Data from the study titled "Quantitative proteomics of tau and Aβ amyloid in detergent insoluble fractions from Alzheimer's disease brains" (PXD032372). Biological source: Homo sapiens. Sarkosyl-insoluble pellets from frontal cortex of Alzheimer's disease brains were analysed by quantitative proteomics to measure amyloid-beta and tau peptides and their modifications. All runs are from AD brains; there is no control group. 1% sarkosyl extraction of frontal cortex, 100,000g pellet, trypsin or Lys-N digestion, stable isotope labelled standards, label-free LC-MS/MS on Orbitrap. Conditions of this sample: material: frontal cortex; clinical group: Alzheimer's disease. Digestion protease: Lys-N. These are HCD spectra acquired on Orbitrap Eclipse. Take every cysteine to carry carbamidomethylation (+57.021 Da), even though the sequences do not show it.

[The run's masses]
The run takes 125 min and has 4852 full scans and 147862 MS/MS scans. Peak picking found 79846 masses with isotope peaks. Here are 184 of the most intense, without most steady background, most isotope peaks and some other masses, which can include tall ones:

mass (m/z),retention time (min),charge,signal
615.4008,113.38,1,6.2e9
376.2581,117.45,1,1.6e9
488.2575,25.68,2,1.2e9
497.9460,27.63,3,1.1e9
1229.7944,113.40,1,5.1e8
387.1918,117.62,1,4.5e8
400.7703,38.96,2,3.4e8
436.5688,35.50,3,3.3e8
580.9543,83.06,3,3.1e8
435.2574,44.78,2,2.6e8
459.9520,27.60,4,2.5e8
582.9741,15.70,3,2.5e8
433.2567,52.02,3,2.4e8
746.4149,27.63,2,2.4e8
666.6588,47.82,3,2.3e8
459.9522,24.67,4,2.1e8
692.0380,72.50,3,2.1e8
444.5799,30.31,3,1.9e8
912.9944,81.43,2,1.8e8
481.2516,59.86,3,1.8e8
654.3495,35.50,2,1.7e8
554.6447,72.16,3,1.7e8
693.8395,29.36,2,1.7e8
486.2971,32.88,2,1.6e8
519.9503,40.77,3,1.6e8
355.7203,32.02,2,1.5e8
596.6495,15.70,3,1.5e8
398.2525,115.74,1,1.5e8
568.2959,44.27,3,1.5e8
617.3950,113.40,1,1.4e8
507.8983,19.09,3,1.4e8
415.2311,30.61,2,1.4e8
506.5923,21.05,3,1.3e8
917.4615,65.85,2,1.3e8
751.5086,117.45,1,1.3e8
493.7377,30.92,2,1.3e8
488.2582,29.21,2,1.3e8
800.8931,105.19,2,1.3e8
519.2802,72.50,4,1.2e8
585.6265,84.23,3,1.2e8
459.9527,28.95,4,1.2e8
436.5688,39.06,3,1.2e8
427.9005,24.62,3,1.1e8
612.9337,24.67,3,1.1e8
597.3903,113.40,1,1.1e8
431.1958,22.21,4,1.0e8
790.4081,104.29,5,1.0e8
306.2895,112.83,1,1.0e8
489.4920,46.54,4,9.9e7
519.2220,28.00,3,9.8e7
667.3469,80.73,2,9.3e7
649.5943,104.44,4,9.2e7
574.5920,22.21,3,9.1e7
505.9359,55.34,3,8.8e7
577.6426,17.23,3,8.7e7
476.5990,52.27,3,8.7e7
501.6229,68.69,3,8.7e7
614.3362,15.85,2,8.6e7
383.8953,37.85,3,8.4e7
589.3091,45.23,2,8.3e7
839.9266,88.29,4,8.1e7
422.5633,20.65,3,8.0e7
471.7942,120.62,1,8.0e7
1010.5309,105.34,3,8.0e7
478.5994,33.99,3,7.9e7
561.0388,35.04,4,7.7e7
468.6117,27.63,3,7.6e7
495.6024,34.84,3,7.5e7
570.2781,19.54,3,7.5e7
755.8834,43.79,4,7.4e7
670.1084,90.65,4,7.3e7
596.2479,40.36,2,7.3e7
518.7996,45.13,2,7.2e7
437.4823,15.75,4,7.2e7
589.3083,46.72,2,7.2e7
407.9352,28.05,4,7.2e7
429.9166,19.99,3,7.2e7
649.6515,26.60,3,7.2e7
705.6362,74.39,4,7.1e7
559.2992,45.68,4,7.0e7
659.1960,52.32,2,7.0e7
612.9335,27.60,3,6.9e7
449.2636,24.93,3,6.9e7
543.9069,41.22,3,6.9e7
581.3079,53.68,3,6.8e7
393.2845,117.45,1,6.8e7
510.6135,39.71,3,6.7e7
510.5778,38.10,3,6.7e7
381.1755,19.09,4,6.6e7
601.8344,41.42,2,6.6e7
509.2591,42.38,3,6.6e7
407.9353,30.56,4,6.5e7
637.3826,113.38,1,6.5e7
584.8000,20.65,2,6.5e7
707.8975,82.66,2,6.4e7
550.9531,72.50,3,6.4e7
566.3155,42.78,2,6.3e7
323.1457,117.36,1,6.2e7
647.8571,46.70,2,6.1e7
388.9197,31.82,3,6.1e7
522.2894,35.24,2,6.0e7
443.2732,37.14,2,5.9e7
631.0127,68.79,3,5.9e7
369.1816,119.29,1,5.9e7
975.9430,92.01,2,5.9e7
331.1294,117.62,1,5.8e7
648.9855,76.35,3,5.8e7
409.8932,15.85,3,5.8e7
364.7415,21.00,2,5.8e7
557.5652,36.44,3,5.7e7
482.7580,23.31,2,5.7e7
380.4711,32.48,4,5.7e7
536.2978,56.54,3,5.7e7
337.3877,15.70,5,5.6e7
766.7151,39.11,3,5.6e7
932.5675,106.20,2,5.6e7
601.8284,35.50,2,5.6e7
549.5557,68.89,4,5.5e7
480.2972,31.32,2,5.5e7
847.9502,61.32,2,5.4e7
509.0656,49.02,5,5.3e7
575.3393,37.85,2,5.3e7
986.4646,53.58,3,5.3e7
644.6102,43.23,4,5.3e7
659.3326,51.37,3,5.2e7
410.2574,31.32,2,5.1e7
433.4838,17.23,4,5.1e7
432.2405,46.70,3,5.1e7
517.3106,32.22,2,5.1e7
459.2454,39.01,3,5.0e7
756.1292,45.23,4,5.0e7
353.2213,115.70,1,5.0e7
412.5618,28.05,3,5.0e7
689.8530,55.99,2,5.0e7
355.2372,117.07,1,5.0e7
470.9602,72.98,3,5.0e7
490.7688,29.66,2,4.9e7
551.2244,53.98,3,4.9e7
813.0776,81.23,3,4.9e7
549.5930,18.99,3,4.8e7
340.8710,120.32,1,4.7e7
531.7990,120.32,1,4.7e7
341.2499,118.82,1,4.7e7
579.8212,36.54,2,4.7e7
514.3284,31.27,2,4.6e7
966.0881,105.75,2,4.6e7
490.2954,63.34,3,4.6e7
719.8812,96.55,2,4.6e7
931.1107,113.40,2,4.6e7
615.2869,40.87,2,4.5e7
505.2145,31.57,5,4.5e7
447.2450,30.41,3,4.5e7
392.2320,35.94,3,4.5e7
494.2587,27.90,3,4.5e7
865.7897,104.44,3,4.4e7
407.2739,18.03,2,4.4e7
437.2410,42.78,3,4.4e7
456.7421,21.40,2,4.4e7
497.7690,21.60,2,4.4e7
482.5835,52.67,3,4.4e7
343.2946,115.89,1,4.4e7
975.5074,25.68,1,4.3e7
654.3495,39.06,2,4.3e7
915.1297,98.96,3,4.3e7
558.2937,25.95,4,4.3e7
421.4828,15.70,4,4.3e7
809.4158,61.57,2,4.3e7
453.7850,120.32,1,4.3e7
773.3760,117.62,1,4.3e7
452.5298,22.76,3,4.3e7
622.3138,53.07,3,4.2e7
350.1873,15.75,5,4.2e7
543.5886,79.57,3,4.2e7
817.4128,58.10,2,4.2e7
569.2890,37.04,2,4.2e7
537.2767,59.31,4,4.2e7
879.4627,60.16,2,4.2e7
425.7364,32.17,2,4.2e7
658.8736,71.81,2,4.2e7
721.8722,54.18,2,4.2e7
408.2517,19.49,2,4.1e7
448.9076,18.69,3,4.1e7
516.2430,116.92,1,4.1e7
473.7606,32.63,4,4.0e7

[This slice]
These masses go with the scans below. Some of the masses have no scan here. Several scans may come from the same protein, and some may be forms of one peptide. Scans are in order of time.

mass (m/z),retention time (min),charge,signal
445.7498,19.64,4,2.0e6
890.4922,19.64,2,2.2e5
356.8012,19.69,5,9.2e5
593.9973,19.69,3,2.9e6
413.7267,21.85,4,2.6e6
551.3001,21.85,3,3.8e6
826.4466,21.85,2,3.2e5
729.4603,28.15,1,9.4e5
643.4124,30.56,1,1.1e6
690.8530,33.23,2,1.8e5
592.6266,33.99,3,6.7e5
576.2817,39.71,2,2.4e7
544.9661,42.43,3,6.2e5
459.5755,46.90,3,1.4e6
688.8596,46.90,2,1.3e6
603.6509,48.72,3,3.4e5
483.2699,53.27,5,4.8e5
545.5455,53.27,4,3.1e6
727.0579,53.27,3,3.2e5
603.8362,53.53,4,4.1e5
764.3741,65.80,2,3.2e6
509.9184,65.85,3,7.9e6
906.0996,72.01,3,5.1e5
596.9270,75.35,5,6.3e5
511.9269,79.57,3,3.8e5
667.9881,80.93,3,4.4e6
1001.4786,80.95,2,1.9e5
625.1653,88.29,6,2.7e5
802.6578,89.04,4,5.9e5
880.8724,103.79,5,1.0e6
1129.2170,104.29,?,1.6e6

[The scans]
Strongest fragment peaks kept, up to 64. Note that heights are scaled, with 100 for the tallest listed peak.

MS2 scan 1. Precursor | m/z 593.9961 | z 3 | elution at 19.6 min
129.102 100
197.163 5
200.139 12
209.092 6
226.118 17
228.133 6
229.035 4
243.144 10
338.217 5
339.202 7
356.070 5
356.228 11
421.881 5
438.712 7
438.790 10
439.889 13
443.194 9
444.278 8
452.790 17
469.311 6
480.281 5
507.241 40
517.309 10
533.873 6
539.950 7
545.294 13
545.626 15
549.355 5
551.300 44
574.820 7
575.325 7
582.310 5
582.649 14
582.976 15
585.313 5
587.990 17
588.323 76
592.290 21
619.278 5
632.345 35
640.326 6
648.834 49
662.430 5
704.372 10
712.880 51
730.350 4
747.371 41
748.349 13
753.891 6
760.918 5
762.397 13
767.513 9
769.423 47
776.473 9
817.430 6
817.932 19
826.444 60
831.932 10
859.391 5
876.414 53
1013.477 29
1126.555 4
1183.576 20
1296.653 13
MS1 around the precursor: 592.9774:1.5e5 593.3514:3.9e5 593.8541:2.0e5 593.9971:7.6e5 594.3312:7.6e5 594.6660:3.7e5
Rank 1: KNIKLGIHEDSQNRK
Probability correct: 99%
From: Heat shock protein HSP 90-alpha (HSP90AA1, P07900)
Ions assigned:
129.10	y1-H2O
588.32	precursor-NH3^3+
826.44	y14^2+
876.41	y7
712.88	y12^2+
648.83	y11^2+
769.42	y13^2+
551.30	y14^3+
747.37	y6
507.24	y8^2+
632.35	y5
1013.48	y8
592.29	y10^2+
1183.58	y10
817.93	y14-NH3^2+
226.12	b2-NH3
452.79	b8^2+
587.99	precursor-H2O^3+
1296.65	y11
200.14	int. NI-CO
356.23	b3
243.14	b2
517.31	b9^2+
704.37	y12-NH3^2+
767.51	b7
444.28	b8-NH3^2+
575.33	b10^2+ 13C
438.71	y7^2+
339.20	b3-NH3
574.82	b10^2+
469.31	int. NIKL
640.33	y11-NH3^2+
228.13	int. NI
338.22	b3-H2O
859.39	y7-NH3
730.35	y6-NH3
1126.56	y9

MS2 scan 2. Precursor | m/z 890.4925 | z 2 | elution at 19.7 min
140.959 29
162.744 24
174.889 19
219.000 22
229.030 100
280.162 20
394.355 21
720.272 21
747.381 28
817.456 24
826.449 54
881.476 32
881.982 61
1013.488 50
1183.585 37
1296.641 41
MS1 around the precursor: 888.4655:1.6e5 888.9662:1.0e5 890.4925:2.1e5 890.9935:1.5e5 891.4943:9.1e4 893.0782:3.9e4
The same neutral mass as scan 1, in a different charge state and at about the same time. Shared peaks include scan 1's y6, y8, y10, y11 and y14^2+.
Rank 1: KNIKLGIHEDSQNRK
Probability correct: 90%
From: Heat shock protein HSP 90-alpha (HSP90AA1, P07900)
Ions assigned:
881.98	precursor-NH3^2+
826.45	y14^2+
1013.49	y8
1296.64	y11
1183.59	y10
881.48	precursor-H2O^2+
747.38	y6
817.46	b14^2+

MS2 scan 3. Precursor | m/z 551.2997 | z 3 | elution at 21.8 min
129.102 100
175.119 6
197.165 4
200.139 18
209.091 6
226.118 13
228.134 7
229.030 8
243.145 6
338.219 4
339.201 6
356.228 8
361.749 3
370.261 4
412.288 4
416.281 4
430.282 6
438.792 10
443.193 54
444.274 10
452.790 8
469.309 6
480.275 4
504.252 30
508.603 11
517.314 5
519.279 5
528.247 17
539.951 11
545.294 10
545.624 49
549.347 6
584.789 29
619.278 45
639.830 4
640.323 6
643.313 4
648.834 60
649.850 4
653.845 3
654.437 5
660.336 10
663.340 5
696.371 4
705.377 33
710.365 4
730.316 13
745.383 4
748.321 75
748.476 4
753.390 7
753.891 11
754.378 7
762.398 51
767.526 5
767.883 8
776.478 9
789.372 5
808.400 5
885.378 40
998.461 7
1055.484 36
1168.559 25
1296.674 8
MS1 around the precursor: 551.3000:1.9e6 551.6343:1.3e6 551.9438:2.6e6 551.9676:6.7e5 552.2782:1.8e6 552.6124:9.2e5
Relative to scan 1, the neutral mass is about 128.09 Da lighter. Recurring here: scan 1's b2, b3, b8^2+ and b9^2+. Shifted by that mass, divided by the ion's charge: scan 1's y5 to 504.25 (y4 here), y6 to 619.28 (y5 here), y7 to 748.32 (y6 here), y8 to 885.38 (y7 here), y8^2+ to 443.19 (y7^2+ here).
Rank 1: KNIKLGIHEDSQNR
Probability correct: 99%
From: Heat shock protein HSP 90-alpha (HSP90AA1, P07900)
Ions assigned:
748.32	y6
648.83	y11^2+
443.19	y7^2+
762.40	y13^2+
545.62	precursor-NH3^3+
619.28	y5
885.38	y7
1055.48	y9
705.38	y12^2+
504.25	y4
584.79	y10^2+
1168.56	y10
200.14	int. NI-CO
528.25	y9^2+
226.12	b2-NH3
730.32	y6-H2O
508.60	y13^3+
753.89	y13-NH3^2+
444.27	b8-NH3^2+
545.29	precursor-H2O^3+
1296.67	y11
452.79	b8^2+
356.23	b3
228.13	int. NI
998.46	y8
753.39	y13-H2O^2+
175.12	y1
339.20	b3-NH3
243.15	b2
469.31	int. NIKL
640.32	y11-NH3^2+
517.31	b9^2+
412.29	int. IKLG
639.83	y11-H2O^2+
696.37	y12-H2O^2+
338.22	b3-H2O

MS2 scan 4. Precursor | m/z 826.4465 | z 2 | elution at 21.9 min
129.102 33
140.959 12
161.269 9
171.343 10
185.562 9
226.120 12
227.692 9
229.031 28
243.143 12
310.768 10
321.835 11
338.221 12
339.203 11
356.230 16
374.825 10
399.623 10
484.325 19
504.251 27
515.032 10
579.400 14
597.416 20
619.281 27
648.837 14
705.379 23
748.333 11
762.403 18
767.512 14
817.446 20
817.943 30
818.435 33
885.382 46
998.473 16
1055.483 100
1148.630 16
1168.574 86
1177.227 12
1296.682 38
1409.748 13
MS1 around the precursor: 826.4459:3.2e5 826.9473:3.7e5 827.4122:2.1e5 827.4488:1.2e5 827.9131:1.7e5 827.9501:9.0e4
Same neutral mass as scan 3, at another charge and at about the same time. Shared peaks include scan 3's y7, y8, y9, y10, y11, y11^2+, y12^2+ and y13^2+.
Rank 1: KNIKLGIHEDSQNR
Probability correct: 99%
From: Heat shock protein HSP 90-alpha (HSP90AA1, P07900)
Ions assigned:
1055.48	y9
1168.57	y10
885.38	y7
1296.68	y11
817.94	precursor-NH3^2+
504.25	y4
619.28	y5
705.38	y12^2+
597.42	b5
817.45	precursor-H2O^2+
484.33	b4
762.40	y13^2+
356.23	b3
1148.63	b10
998.47	y8
648.84	y11^2+
767.51	b7
579.40	b5-H2O
1409.75	y12
226.12	b2-NH3
243.14	b2
338.22	b3-H2O
339.20	b3-NH3
748.33	y6

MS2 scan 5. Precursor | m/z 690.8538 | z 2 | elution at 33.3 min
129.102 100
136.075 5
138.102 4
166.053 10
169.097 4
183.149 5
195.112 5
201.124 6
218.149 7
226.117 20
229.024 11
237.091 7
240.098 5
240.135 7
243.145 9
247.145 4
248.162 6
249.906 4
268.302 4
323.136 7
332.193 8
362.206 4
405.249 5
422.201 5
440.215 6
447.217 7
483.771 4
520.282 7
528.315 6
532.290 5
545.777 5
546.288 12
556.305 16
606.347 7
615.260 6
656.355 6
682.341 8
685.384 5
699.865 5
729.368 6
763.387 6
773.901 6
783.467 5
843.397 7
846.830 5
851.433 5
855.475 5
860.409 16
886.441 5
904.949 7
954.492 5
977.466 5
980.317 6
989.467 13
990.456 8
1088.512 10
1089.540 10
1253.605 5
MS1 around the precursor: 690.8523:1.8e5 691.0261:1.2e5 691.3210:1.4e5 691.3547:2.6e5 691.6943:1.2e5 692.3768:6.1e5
Rank 1: KYIDQEELNKT
Probability correct: 90%
From: Heat shock protein HSP 90-alpha (HSP90AA1, P07900) (or a close relative)
Ions assigned:
1089.54	y9
682.34	precursor-NH3^2+
520.28	b4
248.16	y2
136.08	immonium Y
405.25	b3
362.21	y3

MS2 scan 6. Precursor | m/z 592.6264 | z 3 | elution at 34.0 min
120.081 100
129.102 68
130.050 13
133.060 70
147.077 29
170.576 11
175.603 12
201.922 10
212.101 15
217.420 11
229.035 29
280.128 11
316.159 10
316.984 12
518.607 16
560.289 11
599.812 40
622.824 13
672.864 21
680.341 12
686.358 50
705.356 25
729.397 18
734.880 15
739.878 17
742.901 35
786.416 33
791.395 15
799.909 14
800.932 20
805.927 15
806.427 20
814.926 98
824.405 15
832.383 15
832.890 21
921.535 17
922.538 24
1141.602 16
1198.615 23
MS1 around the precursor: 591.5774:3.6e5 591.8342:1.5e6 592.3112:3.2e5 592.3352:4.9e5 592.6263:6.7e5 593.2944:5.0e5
Rank 1: KNIGRDTPTSAGPNSFN
Probability correct: 90%
From: PEST proteolytic signal-containing nuclear protein (PCNP, Q8WW12)
Ions assigned:
120.08	immonium F
133.06	y1
599.81	b12^2+
705.36	b14^2+
1198.62	b12
739.88	b15-H2O^2+
1141.60	b11
280.13	y2

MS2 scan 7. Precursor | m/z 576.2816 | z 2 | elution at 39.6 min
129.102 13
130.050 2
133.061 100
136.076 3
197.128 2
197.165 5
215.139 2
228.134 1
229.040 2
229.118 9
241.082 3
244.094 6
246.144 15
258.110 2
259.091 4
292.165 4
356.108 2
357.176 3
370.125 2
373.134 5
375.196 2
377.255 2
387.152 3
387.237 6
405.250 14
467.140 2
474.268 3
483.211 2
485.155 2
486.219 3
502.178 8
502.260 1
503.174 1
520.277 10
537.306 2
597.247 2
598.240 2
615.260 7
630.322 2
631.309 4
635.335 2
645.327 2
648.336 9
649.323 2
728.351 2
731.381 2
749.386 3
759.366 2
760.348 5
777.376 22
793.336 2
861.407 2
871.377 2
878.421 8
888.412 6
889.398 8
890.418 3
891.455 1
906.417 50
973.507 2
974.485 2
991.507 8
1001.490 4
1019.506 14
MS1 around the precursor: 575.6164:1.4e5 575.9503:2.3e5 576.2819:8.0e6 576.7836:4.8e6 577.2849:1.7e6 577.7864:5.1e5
Against scan 5, this peptide measures about 229.14 Da lighter. Shared peaks include scan 5's b3 and b4. Shifted by that mass: scan 5's y3 to 133.06 (y1 here).
Rank 1: KYIDQEELN
Probability correct: 99%
From: Heat shock protein HSP 90-alpha (HSP90AA1, P07900) (or a close relative)
Ions assigned:
133.06	y1
906.42	b7
777.38	b6
246.14	y2
1019.51	b8
405.25	b3
520.28	b4
648.34	b5
229.12	y2-NH3
878.42	a7
991.51	a8
502.18	int. DQEE
889.40	b7-NH3
615.26	y5-NH3
888.41	b7-H2O
244.09	int. DQ
387.24	b3-H2O
373.13	int. DQE
760.35	b6-NH3
631.31	b5-NH3
259.09	int. EE
1001.49	b8-H2O
292.17	b2
241.08	int. EE-H2O
136.08	immonium Y
357.18	y3-H2O
749.39	a6
486.22	y4-H2O
387.15	int. QEE
377.26	a3
630.32	b5-H2O
759.37	b6-H2O
258.11	int. QE
228.13	y2-H2O
502.26	b4-H2O

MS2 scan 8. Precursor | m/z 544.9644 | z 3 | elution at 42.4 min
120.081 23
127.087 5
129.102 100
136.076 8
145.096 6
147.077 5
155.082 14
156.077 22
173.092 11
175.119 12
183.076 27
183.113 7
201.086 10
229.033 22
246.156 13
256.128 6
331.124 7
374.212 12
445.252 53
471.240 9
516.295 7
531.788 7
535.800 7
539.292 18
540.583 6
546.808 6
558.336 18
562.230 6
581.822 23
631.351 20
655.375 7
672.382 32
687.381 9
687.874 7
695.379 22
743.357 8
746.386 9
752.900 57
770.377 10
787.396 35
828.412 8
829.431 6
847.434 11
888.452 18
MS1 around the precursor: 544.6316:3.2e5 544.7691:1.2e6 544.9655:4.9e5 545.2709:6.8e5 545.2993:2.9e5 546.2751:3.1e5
Rank 1: KDQVANSAFVERLR
Probability correct: 90%
From: Heat shock protein HSP 90-alpha (HSP90AA1, P07900)
Ions assigned:
752.90	y13^2+
581.82	y10^2+
120.08	immonium F
695.38	y12^2+
631.35	y11^2+
539.29	precursor-NH3^3+
175.12	y1
743.36	b7

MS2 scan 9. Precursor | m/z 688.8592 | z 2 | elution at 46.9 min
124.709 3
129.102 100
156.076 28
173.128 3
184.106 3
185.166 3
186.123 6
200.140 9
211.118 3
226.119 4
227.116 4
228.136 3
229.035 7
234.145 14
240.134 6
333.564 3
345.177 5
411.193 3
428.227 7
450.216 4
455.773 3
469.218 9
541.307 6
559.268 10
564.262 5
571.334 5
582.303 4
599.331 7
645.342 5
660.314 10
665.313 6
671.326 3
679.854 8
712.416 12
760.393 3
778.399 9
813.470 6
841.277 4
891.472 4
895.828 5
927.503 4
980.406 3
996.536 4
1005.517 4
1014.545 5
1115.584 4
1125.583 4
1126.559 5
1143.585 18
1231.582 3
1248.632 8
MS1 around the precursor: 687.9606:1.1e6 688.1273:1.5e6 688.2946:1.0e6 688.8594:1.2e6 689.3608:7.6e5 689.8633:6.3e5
Rank 1: KGWNILTNSEKS
Probability correct: 99%
From: NADH-ubiquinone oxidoreductase 75 kDa subunit, mitochondrial (NDUFS1, P28331)
Ions assigned:
1143.59	b10
234.15	y2
712.42	b6
778.40	y7
469.22	b4-NH3
1248.63	y11
679.85	precursor-H2O^2+
599.33	b5
813.47	b7
665.31	y6
186.12	b2
1126.56	b10-NH3
345.18	y3-H2O
571.33	a5
564.26	y5
1014.55	b9
1115.58	a10
450.22	y4
1125.58	b10-H2O
927.50	b8
996.54	b9-H2O
1005.52	y9
582.30	b5-NH3
891.47	y8
760.39	y7-H2O
1231.58	y11-NH3

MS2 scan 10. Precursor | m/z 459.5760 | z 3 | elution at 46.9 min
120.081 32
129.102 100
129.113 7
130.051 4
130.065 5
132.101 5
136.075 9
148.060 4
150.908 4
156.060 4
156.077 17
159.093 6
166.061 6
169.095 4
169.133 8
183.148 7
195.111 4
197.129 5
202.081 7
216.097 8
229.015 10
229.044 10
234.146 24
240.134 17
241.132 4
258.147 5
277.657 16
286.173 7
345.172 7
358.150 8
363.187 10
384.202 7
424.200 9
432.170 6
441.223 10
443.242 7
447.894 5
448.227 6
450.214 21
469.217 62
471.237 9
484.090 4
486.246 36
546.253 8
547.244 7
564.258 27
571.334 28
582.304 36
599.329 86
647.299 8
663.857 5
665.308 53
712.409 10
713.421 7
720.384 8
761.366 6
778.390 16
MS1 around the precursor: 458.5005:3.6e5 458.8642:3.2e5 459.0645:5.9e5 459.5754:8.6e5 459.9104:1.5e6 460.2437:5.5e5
Same neutral mass as scan 9, at another charge and at about the same time. The peaks in common include scan 9's b5, b6, y2, y4, y5, y6 and y7.
Rank 1: KGWNILTNSEKS
Probability correct: 99%
From: NADH-ubiquinone oxidoreductase 75 kDa subunit, mitochondrial (NDUFS1, P28331)
Ions assigned:
599.33	b5
469.22	b4-NH3
665.31	y6
486.25	b4
582.30	b5-NH3
571.33	a5
564.26	y5
234.15	y2
450.21	y4
778.39	y7
712.41	b6
363.19	y3
471.24	int. GWNI
358.15	int. GWN
546.25	y5-H2O
647.30	y6-H2O
216.10	int. TN
202.08	int. NS
547.24	y5-NH3
345.17	y3-H2O
159.09	immonium W
432.17	int. TNSE
761.37	y7-NH3
169.10	b2-NH3

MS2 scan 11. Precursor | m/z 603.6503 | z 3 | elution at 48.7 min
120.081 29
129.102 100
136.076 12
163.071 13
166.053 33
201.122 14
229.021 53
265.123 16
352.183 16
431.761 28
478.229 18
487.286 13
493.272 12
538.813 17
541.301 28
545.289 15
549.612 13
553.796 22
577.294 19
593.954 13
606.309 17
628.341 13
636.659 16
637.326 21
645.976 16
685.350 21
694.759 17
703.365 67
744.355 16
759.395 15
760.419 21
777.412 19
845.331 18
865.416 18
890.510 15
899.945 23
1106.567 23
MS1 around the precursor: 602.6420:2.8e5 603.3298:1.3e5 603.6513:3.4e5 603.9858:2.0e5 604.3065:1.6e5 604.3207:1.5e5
Rank 1: KIRYESLTDPSKLDSG
Probability correct: 90%
From: Heat shock protein HSP 90-alpha (HSP90AA1, P07900) (or a close relative)
Ions assigned:
703.37	y7
541.30	int. PSKLD
1106.57	b9
553.80	b9^2+
637.33	b11-NH3^2+
685.35	y7-H2O
606.31	y6
352.18	y7^2+
890.51	b7
545.29	b9-NH3^2+
163.07	y2
136.08	immonium Y

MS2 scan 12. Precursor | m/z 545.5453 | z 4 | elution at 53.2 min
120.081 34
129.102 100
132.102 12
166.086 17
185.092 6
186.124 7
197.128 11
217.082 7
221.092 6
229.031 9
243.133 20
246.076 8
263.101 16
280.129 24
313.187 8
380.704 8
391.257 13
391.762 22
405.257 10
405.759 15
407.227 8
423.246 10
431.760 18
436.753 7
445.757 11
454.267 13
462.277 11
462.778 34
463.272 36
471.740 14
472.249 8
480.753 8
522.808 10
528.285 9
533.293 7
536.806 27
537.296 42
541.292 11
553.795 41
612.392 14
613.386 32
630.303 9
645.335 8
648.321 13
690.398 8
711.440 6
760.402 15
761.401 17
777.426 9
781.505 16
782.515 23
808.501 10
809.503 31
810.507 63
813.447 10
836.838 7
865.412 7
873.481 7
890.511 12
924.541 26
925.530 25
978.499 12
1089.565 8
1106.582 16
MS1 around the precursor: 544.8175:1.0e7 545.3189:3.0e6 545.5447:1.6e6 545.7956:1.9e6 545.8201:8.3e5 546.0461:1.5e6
Relative to scan 11, this peptide measures about 370.22 Da heavier. Shared peaks include that scan's b7, b9 and b9^2+. Shifted by that mass, divided by the ion's charge: scan 11's y2 to 533.29 (y5 here), y7^2+ to 537.30 (y10^2+ here).
Rank 1: KIRYESLTDPSKLDSGKEL
Probability correct: 90%
From: Heat shock protein HSP 90-alpha (HSP90AA1, P07900) (or a close relative)
Ions assigned:
537.30	y10^2+
553.80	b9^2+
243.13	y2-H2O
761.40	y7
1106.58	b9
760.40	b6-NH3
648.32	y6
890.51	b7
132.10	y1
445.76	b7^2+
541.29	precursor-NH3^4+
630.30	y6-H2O
528.29	y10-H2O^2+
777.43	b6
313.19	int. PSK
380.70	b6-NH3^2+
690.40	b5
645.34	y12^2+
1089.57	b9-NH3
533.29	y5
873.48	b7-NH3
436.75	b7-H2O^2+

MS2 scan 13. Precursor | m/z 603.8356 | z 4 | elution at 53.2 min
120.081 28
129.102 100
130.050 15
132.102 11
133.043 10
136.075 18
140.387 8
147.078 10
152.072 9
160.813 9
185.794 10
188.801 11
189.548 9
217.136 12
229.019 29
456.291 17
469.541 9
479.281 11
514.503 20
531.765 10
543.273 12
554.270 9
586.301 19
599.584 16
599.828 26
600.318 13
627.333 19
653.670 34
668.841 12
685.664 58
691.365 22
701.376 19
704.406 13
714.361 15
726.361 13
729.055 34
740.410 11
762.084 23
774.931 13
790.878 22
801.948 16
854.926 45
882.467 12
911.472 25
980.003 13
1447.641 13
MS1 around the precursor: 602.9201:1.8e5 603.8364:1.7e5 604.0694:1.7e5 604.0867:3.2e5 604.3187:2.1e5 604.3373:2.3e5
Rank 1: KVILHLKEDQTEYLEERRI
Probability correct: 99%
From: Heat shock protein HSP 90-alpha (HSP90AA1, P07900)
Ions assigned:
854.93	y13^2+
653.67	y15^3+
729.06	y17^3+
911.47	y14^2+
762.08	y18^3+
691.37	y16^3+
790.88	y12^2+
136.08	immonium Y
599.58	precursor-NH3^4+
726.36	y11^2+
980.00	y15^2+
668.84	y10^2+
132.10	y1

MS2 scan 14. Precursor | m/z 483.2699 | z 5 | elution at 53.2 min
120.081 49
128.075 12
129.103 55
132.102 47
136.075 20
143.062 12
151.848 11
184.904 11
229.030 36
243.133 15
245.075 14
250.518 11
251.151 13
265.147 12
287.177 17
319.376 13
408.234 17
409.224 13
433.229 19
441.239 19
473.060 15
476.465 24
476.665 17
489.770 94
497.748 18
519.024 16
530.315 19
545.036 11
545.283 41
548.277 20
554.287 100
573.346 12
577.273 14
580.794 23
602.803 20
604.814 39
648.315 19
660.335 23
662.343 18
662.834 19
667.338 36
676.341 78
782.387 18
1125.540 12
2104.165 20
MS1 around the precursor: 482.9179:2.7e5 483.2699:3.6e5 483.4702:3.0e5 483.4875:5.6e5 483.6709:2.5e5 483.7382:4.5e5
Rank 1: KVILHLKEDQTEYLEERRI
Probability correct: 90%
From: Heat shock protein HSP 90-alpha (HSP90AA1, P07900)
Ions assigned:
554.29	y8^2+
489.77	y7^2+
132.10	y1
545.28	y8-H2O^2+
604.81	y9^2+
660.34	y10-NH3^2+
136.08	immonium Y
530.32	b9-NH3^2+
408.23	y6^2+
287.18	y4^2+
573.35	y4

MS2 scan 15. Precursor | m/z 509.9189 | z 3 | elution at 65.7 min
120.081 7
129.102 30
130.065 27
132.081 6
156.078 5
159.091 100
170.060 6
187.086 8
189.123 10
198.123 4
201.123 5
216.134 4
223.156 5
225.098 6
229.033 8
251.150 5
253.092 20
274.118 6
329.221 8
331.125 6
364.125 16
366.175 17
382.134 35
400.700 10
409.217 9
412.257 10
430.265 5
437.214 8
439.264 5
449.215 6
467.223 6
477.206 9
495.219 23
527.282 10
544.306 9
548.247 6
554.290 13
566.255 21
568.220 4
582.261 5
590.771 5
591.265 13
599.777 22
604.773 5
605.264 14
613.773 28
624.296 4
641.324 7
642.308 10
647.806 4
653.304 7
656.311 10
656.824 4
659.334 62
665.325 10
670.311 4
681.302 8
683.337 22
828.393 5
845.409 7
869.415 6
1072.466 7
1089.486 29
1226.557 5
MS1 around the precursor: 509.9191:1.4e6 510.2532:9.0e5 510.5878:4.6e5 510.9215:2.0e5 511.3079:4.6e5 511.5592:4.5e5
Rank 1: KSLTNDWEDHLAV
Probability correct: 99%
From: Heat shock protein HSP 90-alpha (HSP90AA1, P07900) (or a close relative)
Ions assigned:
159.09	immonium W
659.33	b6
382.13	int. EDH
1089.49	b9
613.77	b10^2+
495.22	int. EDHL
683.34	y6
253.09	int. DH
366.18	int. DHL
364.13	int. EDH-H2O
605.26	b10-NH3^2+
591.27	y10-H2O^2+
554.29	y5
642.31	b6-NH3
189.12	y2
412.26	b4-H2O
665.33	y6-H2O
527.28	b5-NH3
544.31	b5
329.22	b3
437.21	int. DHLA
1072.47	b9-NH3
845.41	b7
641.32	b6-H2O
869.42	y7
467.22	y12^3+
331.13	int. TND
225.10	int. DH-CO
430.27	b4
828.39	b7-NH3
604.77	b10-H2O^2+
251.15	int. HL
439.26	y4
201.12	int. SL
1226.56	b10
223.16	int. HL-CO
216.13	b2
670.31	b11^2+
647.81	y11-H2O^2+
656.82	y11^2+
198.12	b2-H2O

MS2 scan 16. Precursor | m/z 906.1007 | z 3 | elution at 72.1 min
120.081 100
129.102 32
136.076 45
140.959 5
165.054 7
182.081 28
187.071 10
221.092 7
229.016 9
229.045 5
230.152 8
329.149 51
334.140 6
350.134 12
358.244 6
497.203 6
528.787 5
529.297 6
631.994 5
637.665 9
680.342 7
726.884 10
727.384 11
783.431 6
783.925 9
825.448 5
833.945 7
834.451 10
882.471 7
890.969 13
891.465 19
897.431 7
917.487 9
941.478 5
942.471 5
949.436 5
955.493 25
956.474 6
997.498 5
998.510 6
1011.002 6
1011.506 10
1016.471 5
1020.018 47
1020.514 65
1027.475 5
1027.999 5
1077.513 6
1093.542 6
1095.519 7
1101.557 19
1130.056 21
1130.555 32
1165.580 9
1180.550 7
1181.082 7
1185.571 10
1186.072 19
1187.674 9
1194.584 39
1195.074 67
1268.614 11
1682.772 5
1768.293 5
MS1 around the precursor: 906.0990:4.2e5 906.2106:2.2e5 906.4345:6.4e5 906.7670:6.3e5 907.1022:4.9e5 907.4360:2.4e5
Rank 1: KTKPIWTRNPDDITNEEYGEFY
Probability correct: 99%
From: Heat shock protein HSP 90-alpha (HSP90AA1, P07900)
Ions assigned:
120.08	immonium F
1020.51	b17^2+ 13C
329.15	y2
1020.02	b17^2+
136.08	immonium Y
1194.58	b20^2+
1130.56	b19^2+ 13C
182.08	y1
955.49	b16^2+
1130.06	b19^2+
891.47	b15^2+ 13C
1186.07	b20-NH3^2+
1101.56	b18^2+
890.97	b15^2+
350.13	int. EYG
727.38	b12^2+ 13C
834.45	b14^2+ 13C
726.88	b12^2+
1011.51	b17-NH3^2+
187.07	int. GE
1185.57	b20-H2O^2+
230.15	b2
882.47	b15-NH3^2+
833.95	b14^2+
221.09	int. YG
1011.00	b17-H2O^2+
358.24	b3
497.20	y4-H2O
334.14	int. GEF
783.43	b13^2+
825.45	b14-NH3^2+

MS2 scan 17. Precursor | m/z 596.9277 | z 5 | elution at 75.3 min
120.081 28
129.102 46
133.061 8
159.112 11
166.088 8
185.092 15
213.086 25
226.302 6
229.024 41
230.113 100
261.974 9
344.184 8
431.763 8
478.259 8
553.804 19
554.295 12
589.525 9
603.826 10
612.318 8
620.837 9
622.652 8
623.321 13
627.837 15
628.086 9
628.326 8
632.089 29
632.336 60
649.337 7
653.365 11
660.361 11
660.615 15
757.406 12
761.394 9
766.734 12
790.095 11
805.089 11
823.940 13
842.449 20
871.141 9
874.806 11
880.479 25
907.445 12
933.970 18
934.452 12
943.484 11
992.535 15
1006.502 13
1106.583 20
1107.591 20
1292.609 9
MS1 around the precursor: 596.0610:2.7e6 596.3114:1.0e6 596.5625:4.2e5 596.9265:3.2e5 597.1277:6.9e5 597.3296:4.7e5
Rank 1: KIRYESLTDPSKLDSGKELHINLIPN
Probability correct: 60%
Lower-ranked matches: something else 40%
From: Heat shock protein HSP 90-alpha (HSP90AA1, P07900), if the peptide is right
Ions assigned:
230.11	y2
213.09	y2-NH3
1107.59	b9 13C
1106.58	b9
842.45	b22^3+
823.94	b14^2+
766.73	b20^3+
133.06	y1
628.33	int. PSKLDS

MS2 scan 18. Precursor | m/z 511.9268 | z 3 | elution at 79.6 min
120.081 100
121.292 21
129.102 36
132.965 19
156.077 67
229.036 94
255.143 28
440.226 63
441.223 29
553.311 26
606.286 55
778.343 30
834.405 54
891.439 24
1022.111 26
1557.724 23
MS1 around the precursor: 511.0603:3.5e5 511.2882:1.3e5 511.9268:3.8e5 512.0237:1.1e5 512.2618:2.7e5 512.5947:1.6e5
Rank 1: KSGEGFIDFIGQVH
Probability correct: 90%
From: Receptor-type tyrosine-protein phosphatase S (PTPRS, Q13332) (or a close relative)
Ions assigned:
120.08	immonium F
156.08	y1
440.23	y4
606.29	b6
834.41	b8
255.14	y2
553.31	y5

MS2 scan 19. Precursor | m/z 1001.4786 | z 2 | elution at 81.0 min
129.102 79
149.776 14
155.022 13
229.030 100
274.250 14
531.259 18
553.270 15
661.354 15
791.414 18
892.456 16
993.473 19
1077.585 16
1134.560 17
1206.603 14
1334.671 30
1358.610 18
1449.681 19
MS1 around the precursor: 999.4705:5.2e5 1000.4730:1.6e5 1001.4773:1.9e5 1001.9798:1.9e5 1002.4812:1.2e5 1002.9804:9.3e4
Rank 1: KCLELFTELAEDKENY
Probability correct: 90%
From: Heat shock protein HSP 90-alpha (HSP90AA1, P07900)
Ions assigned:
1334.67	b11
1449.68	b12
1358.61	y11
791.41	b6
531.26	b4
892.46	b7
553.27	y4

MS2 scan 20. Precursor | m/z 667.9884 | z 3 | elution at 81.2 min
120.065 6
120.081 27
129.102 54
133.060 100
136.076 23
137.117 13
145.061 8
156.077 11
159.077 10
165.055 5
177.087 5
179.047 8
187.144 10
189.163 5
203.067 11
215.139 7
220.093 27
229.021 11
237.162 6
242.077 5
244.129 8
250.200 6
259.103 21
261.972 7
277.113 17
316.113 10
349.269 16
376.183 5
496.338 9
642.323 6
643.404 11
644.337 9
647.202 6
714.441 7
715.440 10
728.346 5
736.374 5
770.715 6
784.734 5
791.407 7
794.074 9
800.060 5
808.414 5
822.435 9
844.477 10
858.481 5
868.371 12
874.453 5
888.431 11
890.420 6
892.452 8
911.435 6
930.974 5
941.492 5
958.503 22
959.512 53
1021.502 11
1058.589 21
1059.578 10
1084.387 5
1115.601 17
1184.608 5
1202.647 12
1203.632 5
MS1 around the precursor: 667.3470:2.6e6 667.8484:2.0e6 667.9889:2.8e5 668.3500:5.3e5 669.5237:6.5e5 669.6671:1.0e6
Rank 1: KCLELFTELAEDKENY
Probability correct: 90%
From: Heat shock protein HSP 90-alpha (HSP90AA1, P07900)
Ions assigned:
120.08	immonium F
136.08	immonium Y
868.37	y7
1021.50	b8
644.34	b5
892.45	b7
791.41	b6
874.45	b7-H2O

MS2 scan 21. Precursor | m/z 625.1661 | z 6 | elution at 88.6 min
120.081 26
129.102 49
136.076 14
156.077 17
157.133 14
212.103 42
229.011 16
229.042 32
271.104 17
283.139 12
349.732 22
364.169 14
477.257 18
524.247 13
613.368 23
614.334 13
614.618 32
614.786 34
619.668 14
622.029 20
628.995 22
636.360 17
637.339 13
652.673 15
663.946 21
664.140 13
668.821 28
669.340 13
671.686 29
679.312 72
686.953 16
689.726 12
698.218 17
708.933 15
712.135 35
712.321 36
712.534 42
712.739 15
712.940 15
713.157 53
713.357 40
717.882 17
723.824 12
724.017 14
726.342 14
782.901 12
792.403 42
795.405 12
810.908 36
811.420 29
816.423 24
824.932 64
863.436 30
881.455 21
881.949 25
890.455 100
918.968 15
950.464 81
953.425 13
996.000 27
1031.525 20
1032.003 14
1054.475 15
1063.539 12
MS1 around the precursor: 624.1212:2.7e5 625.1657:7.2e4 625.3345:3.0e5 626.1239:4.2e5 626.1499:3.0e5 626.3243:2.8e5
Rank 1: KKMGDHLTNLHRLGGPEAGLGEYLFERLTLKHD
Probability correct: 90%
From: Ferritin light chain (FTL, P02792)
Ions assigned:
129.10	b2^2+
792.40	b7-H2O
212.10	int. GGP
810.91	y13^2+
863.44	b24^3+
671.69	b19^3+
996.00	y17^2+
120.08	immonium F
629.00	b17^3+
717.88	y11^2+
271.10	y2
636.36	y10^2+
652.67	b18^3+
136.08	immonium Y
1063.54	b20^2+

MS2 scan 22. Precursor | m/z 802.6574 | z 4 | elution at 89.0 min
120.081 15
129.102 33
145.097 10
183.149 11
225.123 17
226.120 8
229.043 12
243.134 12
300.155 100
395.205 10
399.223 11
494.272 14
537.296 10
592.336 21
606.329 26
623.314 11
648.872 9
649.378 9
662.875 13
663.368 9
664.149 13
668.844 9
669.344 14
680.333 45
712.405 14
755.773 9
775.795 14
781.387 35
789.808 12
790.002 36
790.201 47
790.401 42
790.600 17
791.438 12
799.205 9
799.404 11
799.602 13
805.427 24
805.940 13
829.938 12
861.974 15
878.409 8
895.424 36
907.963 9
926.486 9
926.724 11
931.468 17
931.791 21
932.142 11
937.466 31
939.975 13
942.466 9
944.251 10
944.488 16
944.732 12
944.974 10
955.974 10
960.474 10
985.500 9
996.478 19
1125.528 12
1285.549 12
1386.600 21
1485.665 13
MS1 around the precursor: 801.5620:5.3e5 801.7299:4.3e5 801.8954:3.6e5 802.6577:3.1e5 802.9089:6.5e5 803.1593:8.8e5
Rank 1: (+42.01)-SIGVPIKVLHEAEGHIVTCETNTGEVYRG
Probability correct: 99%
From: Small nuclear ribonucleoprotein Sm D3 (SNRPD3, P62318)
Ions assigned:
300.16	b3
680.33	y6
895.42	y8
781.39	y7
805.43	b15^2+
1386.60	y12
996.48	y9
225.12	b2-H2O
861.97	b16^2+
494.27	y4
1485.67	y13
1125.53	y10
1285.55	y11
243.13	b2
623.31	y5
399.22	b4
537.30	b15^3+
395.21	y3
878.41	y8-NH3

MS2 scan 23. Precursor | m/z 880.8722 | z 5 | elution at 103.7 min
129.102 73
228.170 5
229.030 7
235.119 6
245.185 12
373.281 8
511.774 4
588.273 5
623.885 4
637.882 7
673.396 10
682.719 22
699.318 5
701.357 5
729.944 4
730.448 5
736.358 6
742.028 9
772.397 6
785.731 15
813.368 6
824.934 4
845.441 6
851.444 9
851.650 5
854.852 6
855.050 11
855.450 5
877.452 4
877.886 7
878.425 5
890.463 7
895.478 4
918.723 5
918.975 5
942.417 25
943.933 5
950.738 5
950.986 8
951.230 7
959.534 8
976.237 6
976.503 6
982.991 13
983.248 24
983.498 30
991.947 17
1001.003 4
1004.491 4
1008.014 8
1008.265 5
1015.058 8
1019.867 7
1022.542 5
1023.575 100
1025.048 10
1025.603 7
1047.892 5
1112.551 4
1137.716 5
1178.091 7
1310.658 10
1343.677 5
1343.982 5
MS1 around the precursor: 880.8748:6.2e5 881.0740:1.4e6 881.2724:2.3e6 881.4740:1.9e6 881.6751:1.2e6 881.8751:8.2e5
Rank 1: KKLNQALLDLHALGSARTDPHLCDFLETHFLDEEVKLI
Probability correct: 90%
From: Ferritin light chain (FTL, P02792)
Ions assigned:
1023.58	b19^2+
129.10	b2^2+
682.72	b19^3+
785.73	y19^3+
245.19	y2
673.40	b12^2+
373.28	y3
1015.06	b19-NH3^2+
1178.09	y19^2+
637.88	b11^2+
1019.87	b27^3+
235.12	int. PH
228.17	int. VK
730.45	b13^2+ 13C
1004.49	y16^2+
729.94	b13^2+
877.45	precursor-NH3^5+

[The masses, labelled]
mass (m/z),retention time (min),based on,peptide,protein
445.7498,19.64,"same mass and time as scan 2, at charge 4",KNIKLGIHEDSQNRK,HSP90AA1
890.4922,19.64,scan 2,KNIKLGIHEDSQNRK,HSP90AA1
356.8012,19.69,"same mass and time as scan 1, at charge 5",KNIKLGIHEDSQNRK,HSP90AA1
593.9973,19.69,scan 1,KNIKLGIHEDSQNRK,HSP90AA1
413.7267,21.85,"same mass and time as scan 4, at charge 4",KNIKLGIHEDSQNR,HSP90AA1
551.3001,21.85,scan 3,KNIKLGIHEDSQNR,HSP90AA1
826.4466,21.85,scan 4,KNIKLGIHEDSQNR,HSP90AA1
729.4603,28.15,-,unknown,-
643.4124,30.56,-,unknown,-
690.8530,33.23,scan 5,KYIDQEELNKT,HSP90AA1 (or a close relative)
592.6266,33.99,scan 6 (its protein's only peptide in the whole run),KNIGRDTPTSAGPNSFN,PCNP (rests on one peptide)
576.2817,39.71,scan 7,KYIDQEELN,HSP90AA1 (or a close relative)
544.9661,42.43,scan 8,KDQVANSAFVERLR,HSP90AA1
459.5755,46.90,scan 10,KGWNILTNSEKS,NDUFS1
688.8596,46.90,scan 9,KGWNILTNSEKS,NDUFS1
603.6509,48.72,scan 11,KIRYESLTDPSKLDSG,HSP90AA1 (or a close relative)
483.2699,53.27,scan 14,KVILHLKEDQTEYLEERRI,HSP90AA1
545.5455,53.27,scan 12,KIRYESLTDPSKLDSGKEL,HSP90AA1 (or a close relative)
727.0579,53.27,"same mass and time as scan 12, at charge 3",KIRYESLTDPSKLDSGKEL,HSP90AA1 (or a close relative)
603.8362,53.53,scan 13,KVILHLKEDQTEYLEERRI,HSP90AA1
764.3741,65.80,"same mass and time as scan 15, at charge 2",KSLTNDWEDHLAV,HSP90AA1 (or a close relative)
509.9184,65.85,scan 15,KSLTNDWEDHLAV,HSP90AA1 (or a close relative)
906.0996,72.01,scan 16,KTKPIWTRNPDDITNEEYGEFY,HSP90AA1
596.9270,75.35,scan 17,KIRYESLTDPSKLDSGKELHINLIPN (uncertain),"HSP90AA1, if the peptide is right"
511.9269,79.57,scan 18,KSGEGFIDFIGQVH,PTPRS (or a close relative)
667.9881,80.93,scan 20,KCLELFTELAEDKENY,HSP90AA1
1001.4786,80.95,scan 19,KCLELFTELAEDKENY,HSP90AA1
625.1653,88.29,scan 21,KKMGDHLTNLHRLGGPEAGLGEYLFERLTLKHD,FTL
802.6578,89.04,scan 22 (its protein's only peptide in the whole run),(+42.01)-SIGVPIKVLHEAEGHIVTCETNTGEVYRG,SNRPD3 (rests on one peptide)
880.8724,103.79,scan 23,KKLNQALLDLHALGSARTDPHLCDFLETHFLDEEVKLI,FTL
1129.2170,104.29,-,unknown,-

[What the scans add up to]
- Scans 1, 2, 3, 4, 5, 7, 8, 11, 12, 13, 14, 15, 16, 19 and 20: 11 peptides of Heat shock protein HSP 90-alpha (HSP90AA1, P07900). These scans cover residues 58-76, 185-203, 283-326, 419-434, 443-457 and 499-512 of its 732 residues. 5 of the peptides could also come from a close relative. Scan 17 may belong here too.
- Scans 21 and 23: 2 peptides of Ferritin light chain (FTL, P02792). These scans cover residues 105-175 of its 175 residues.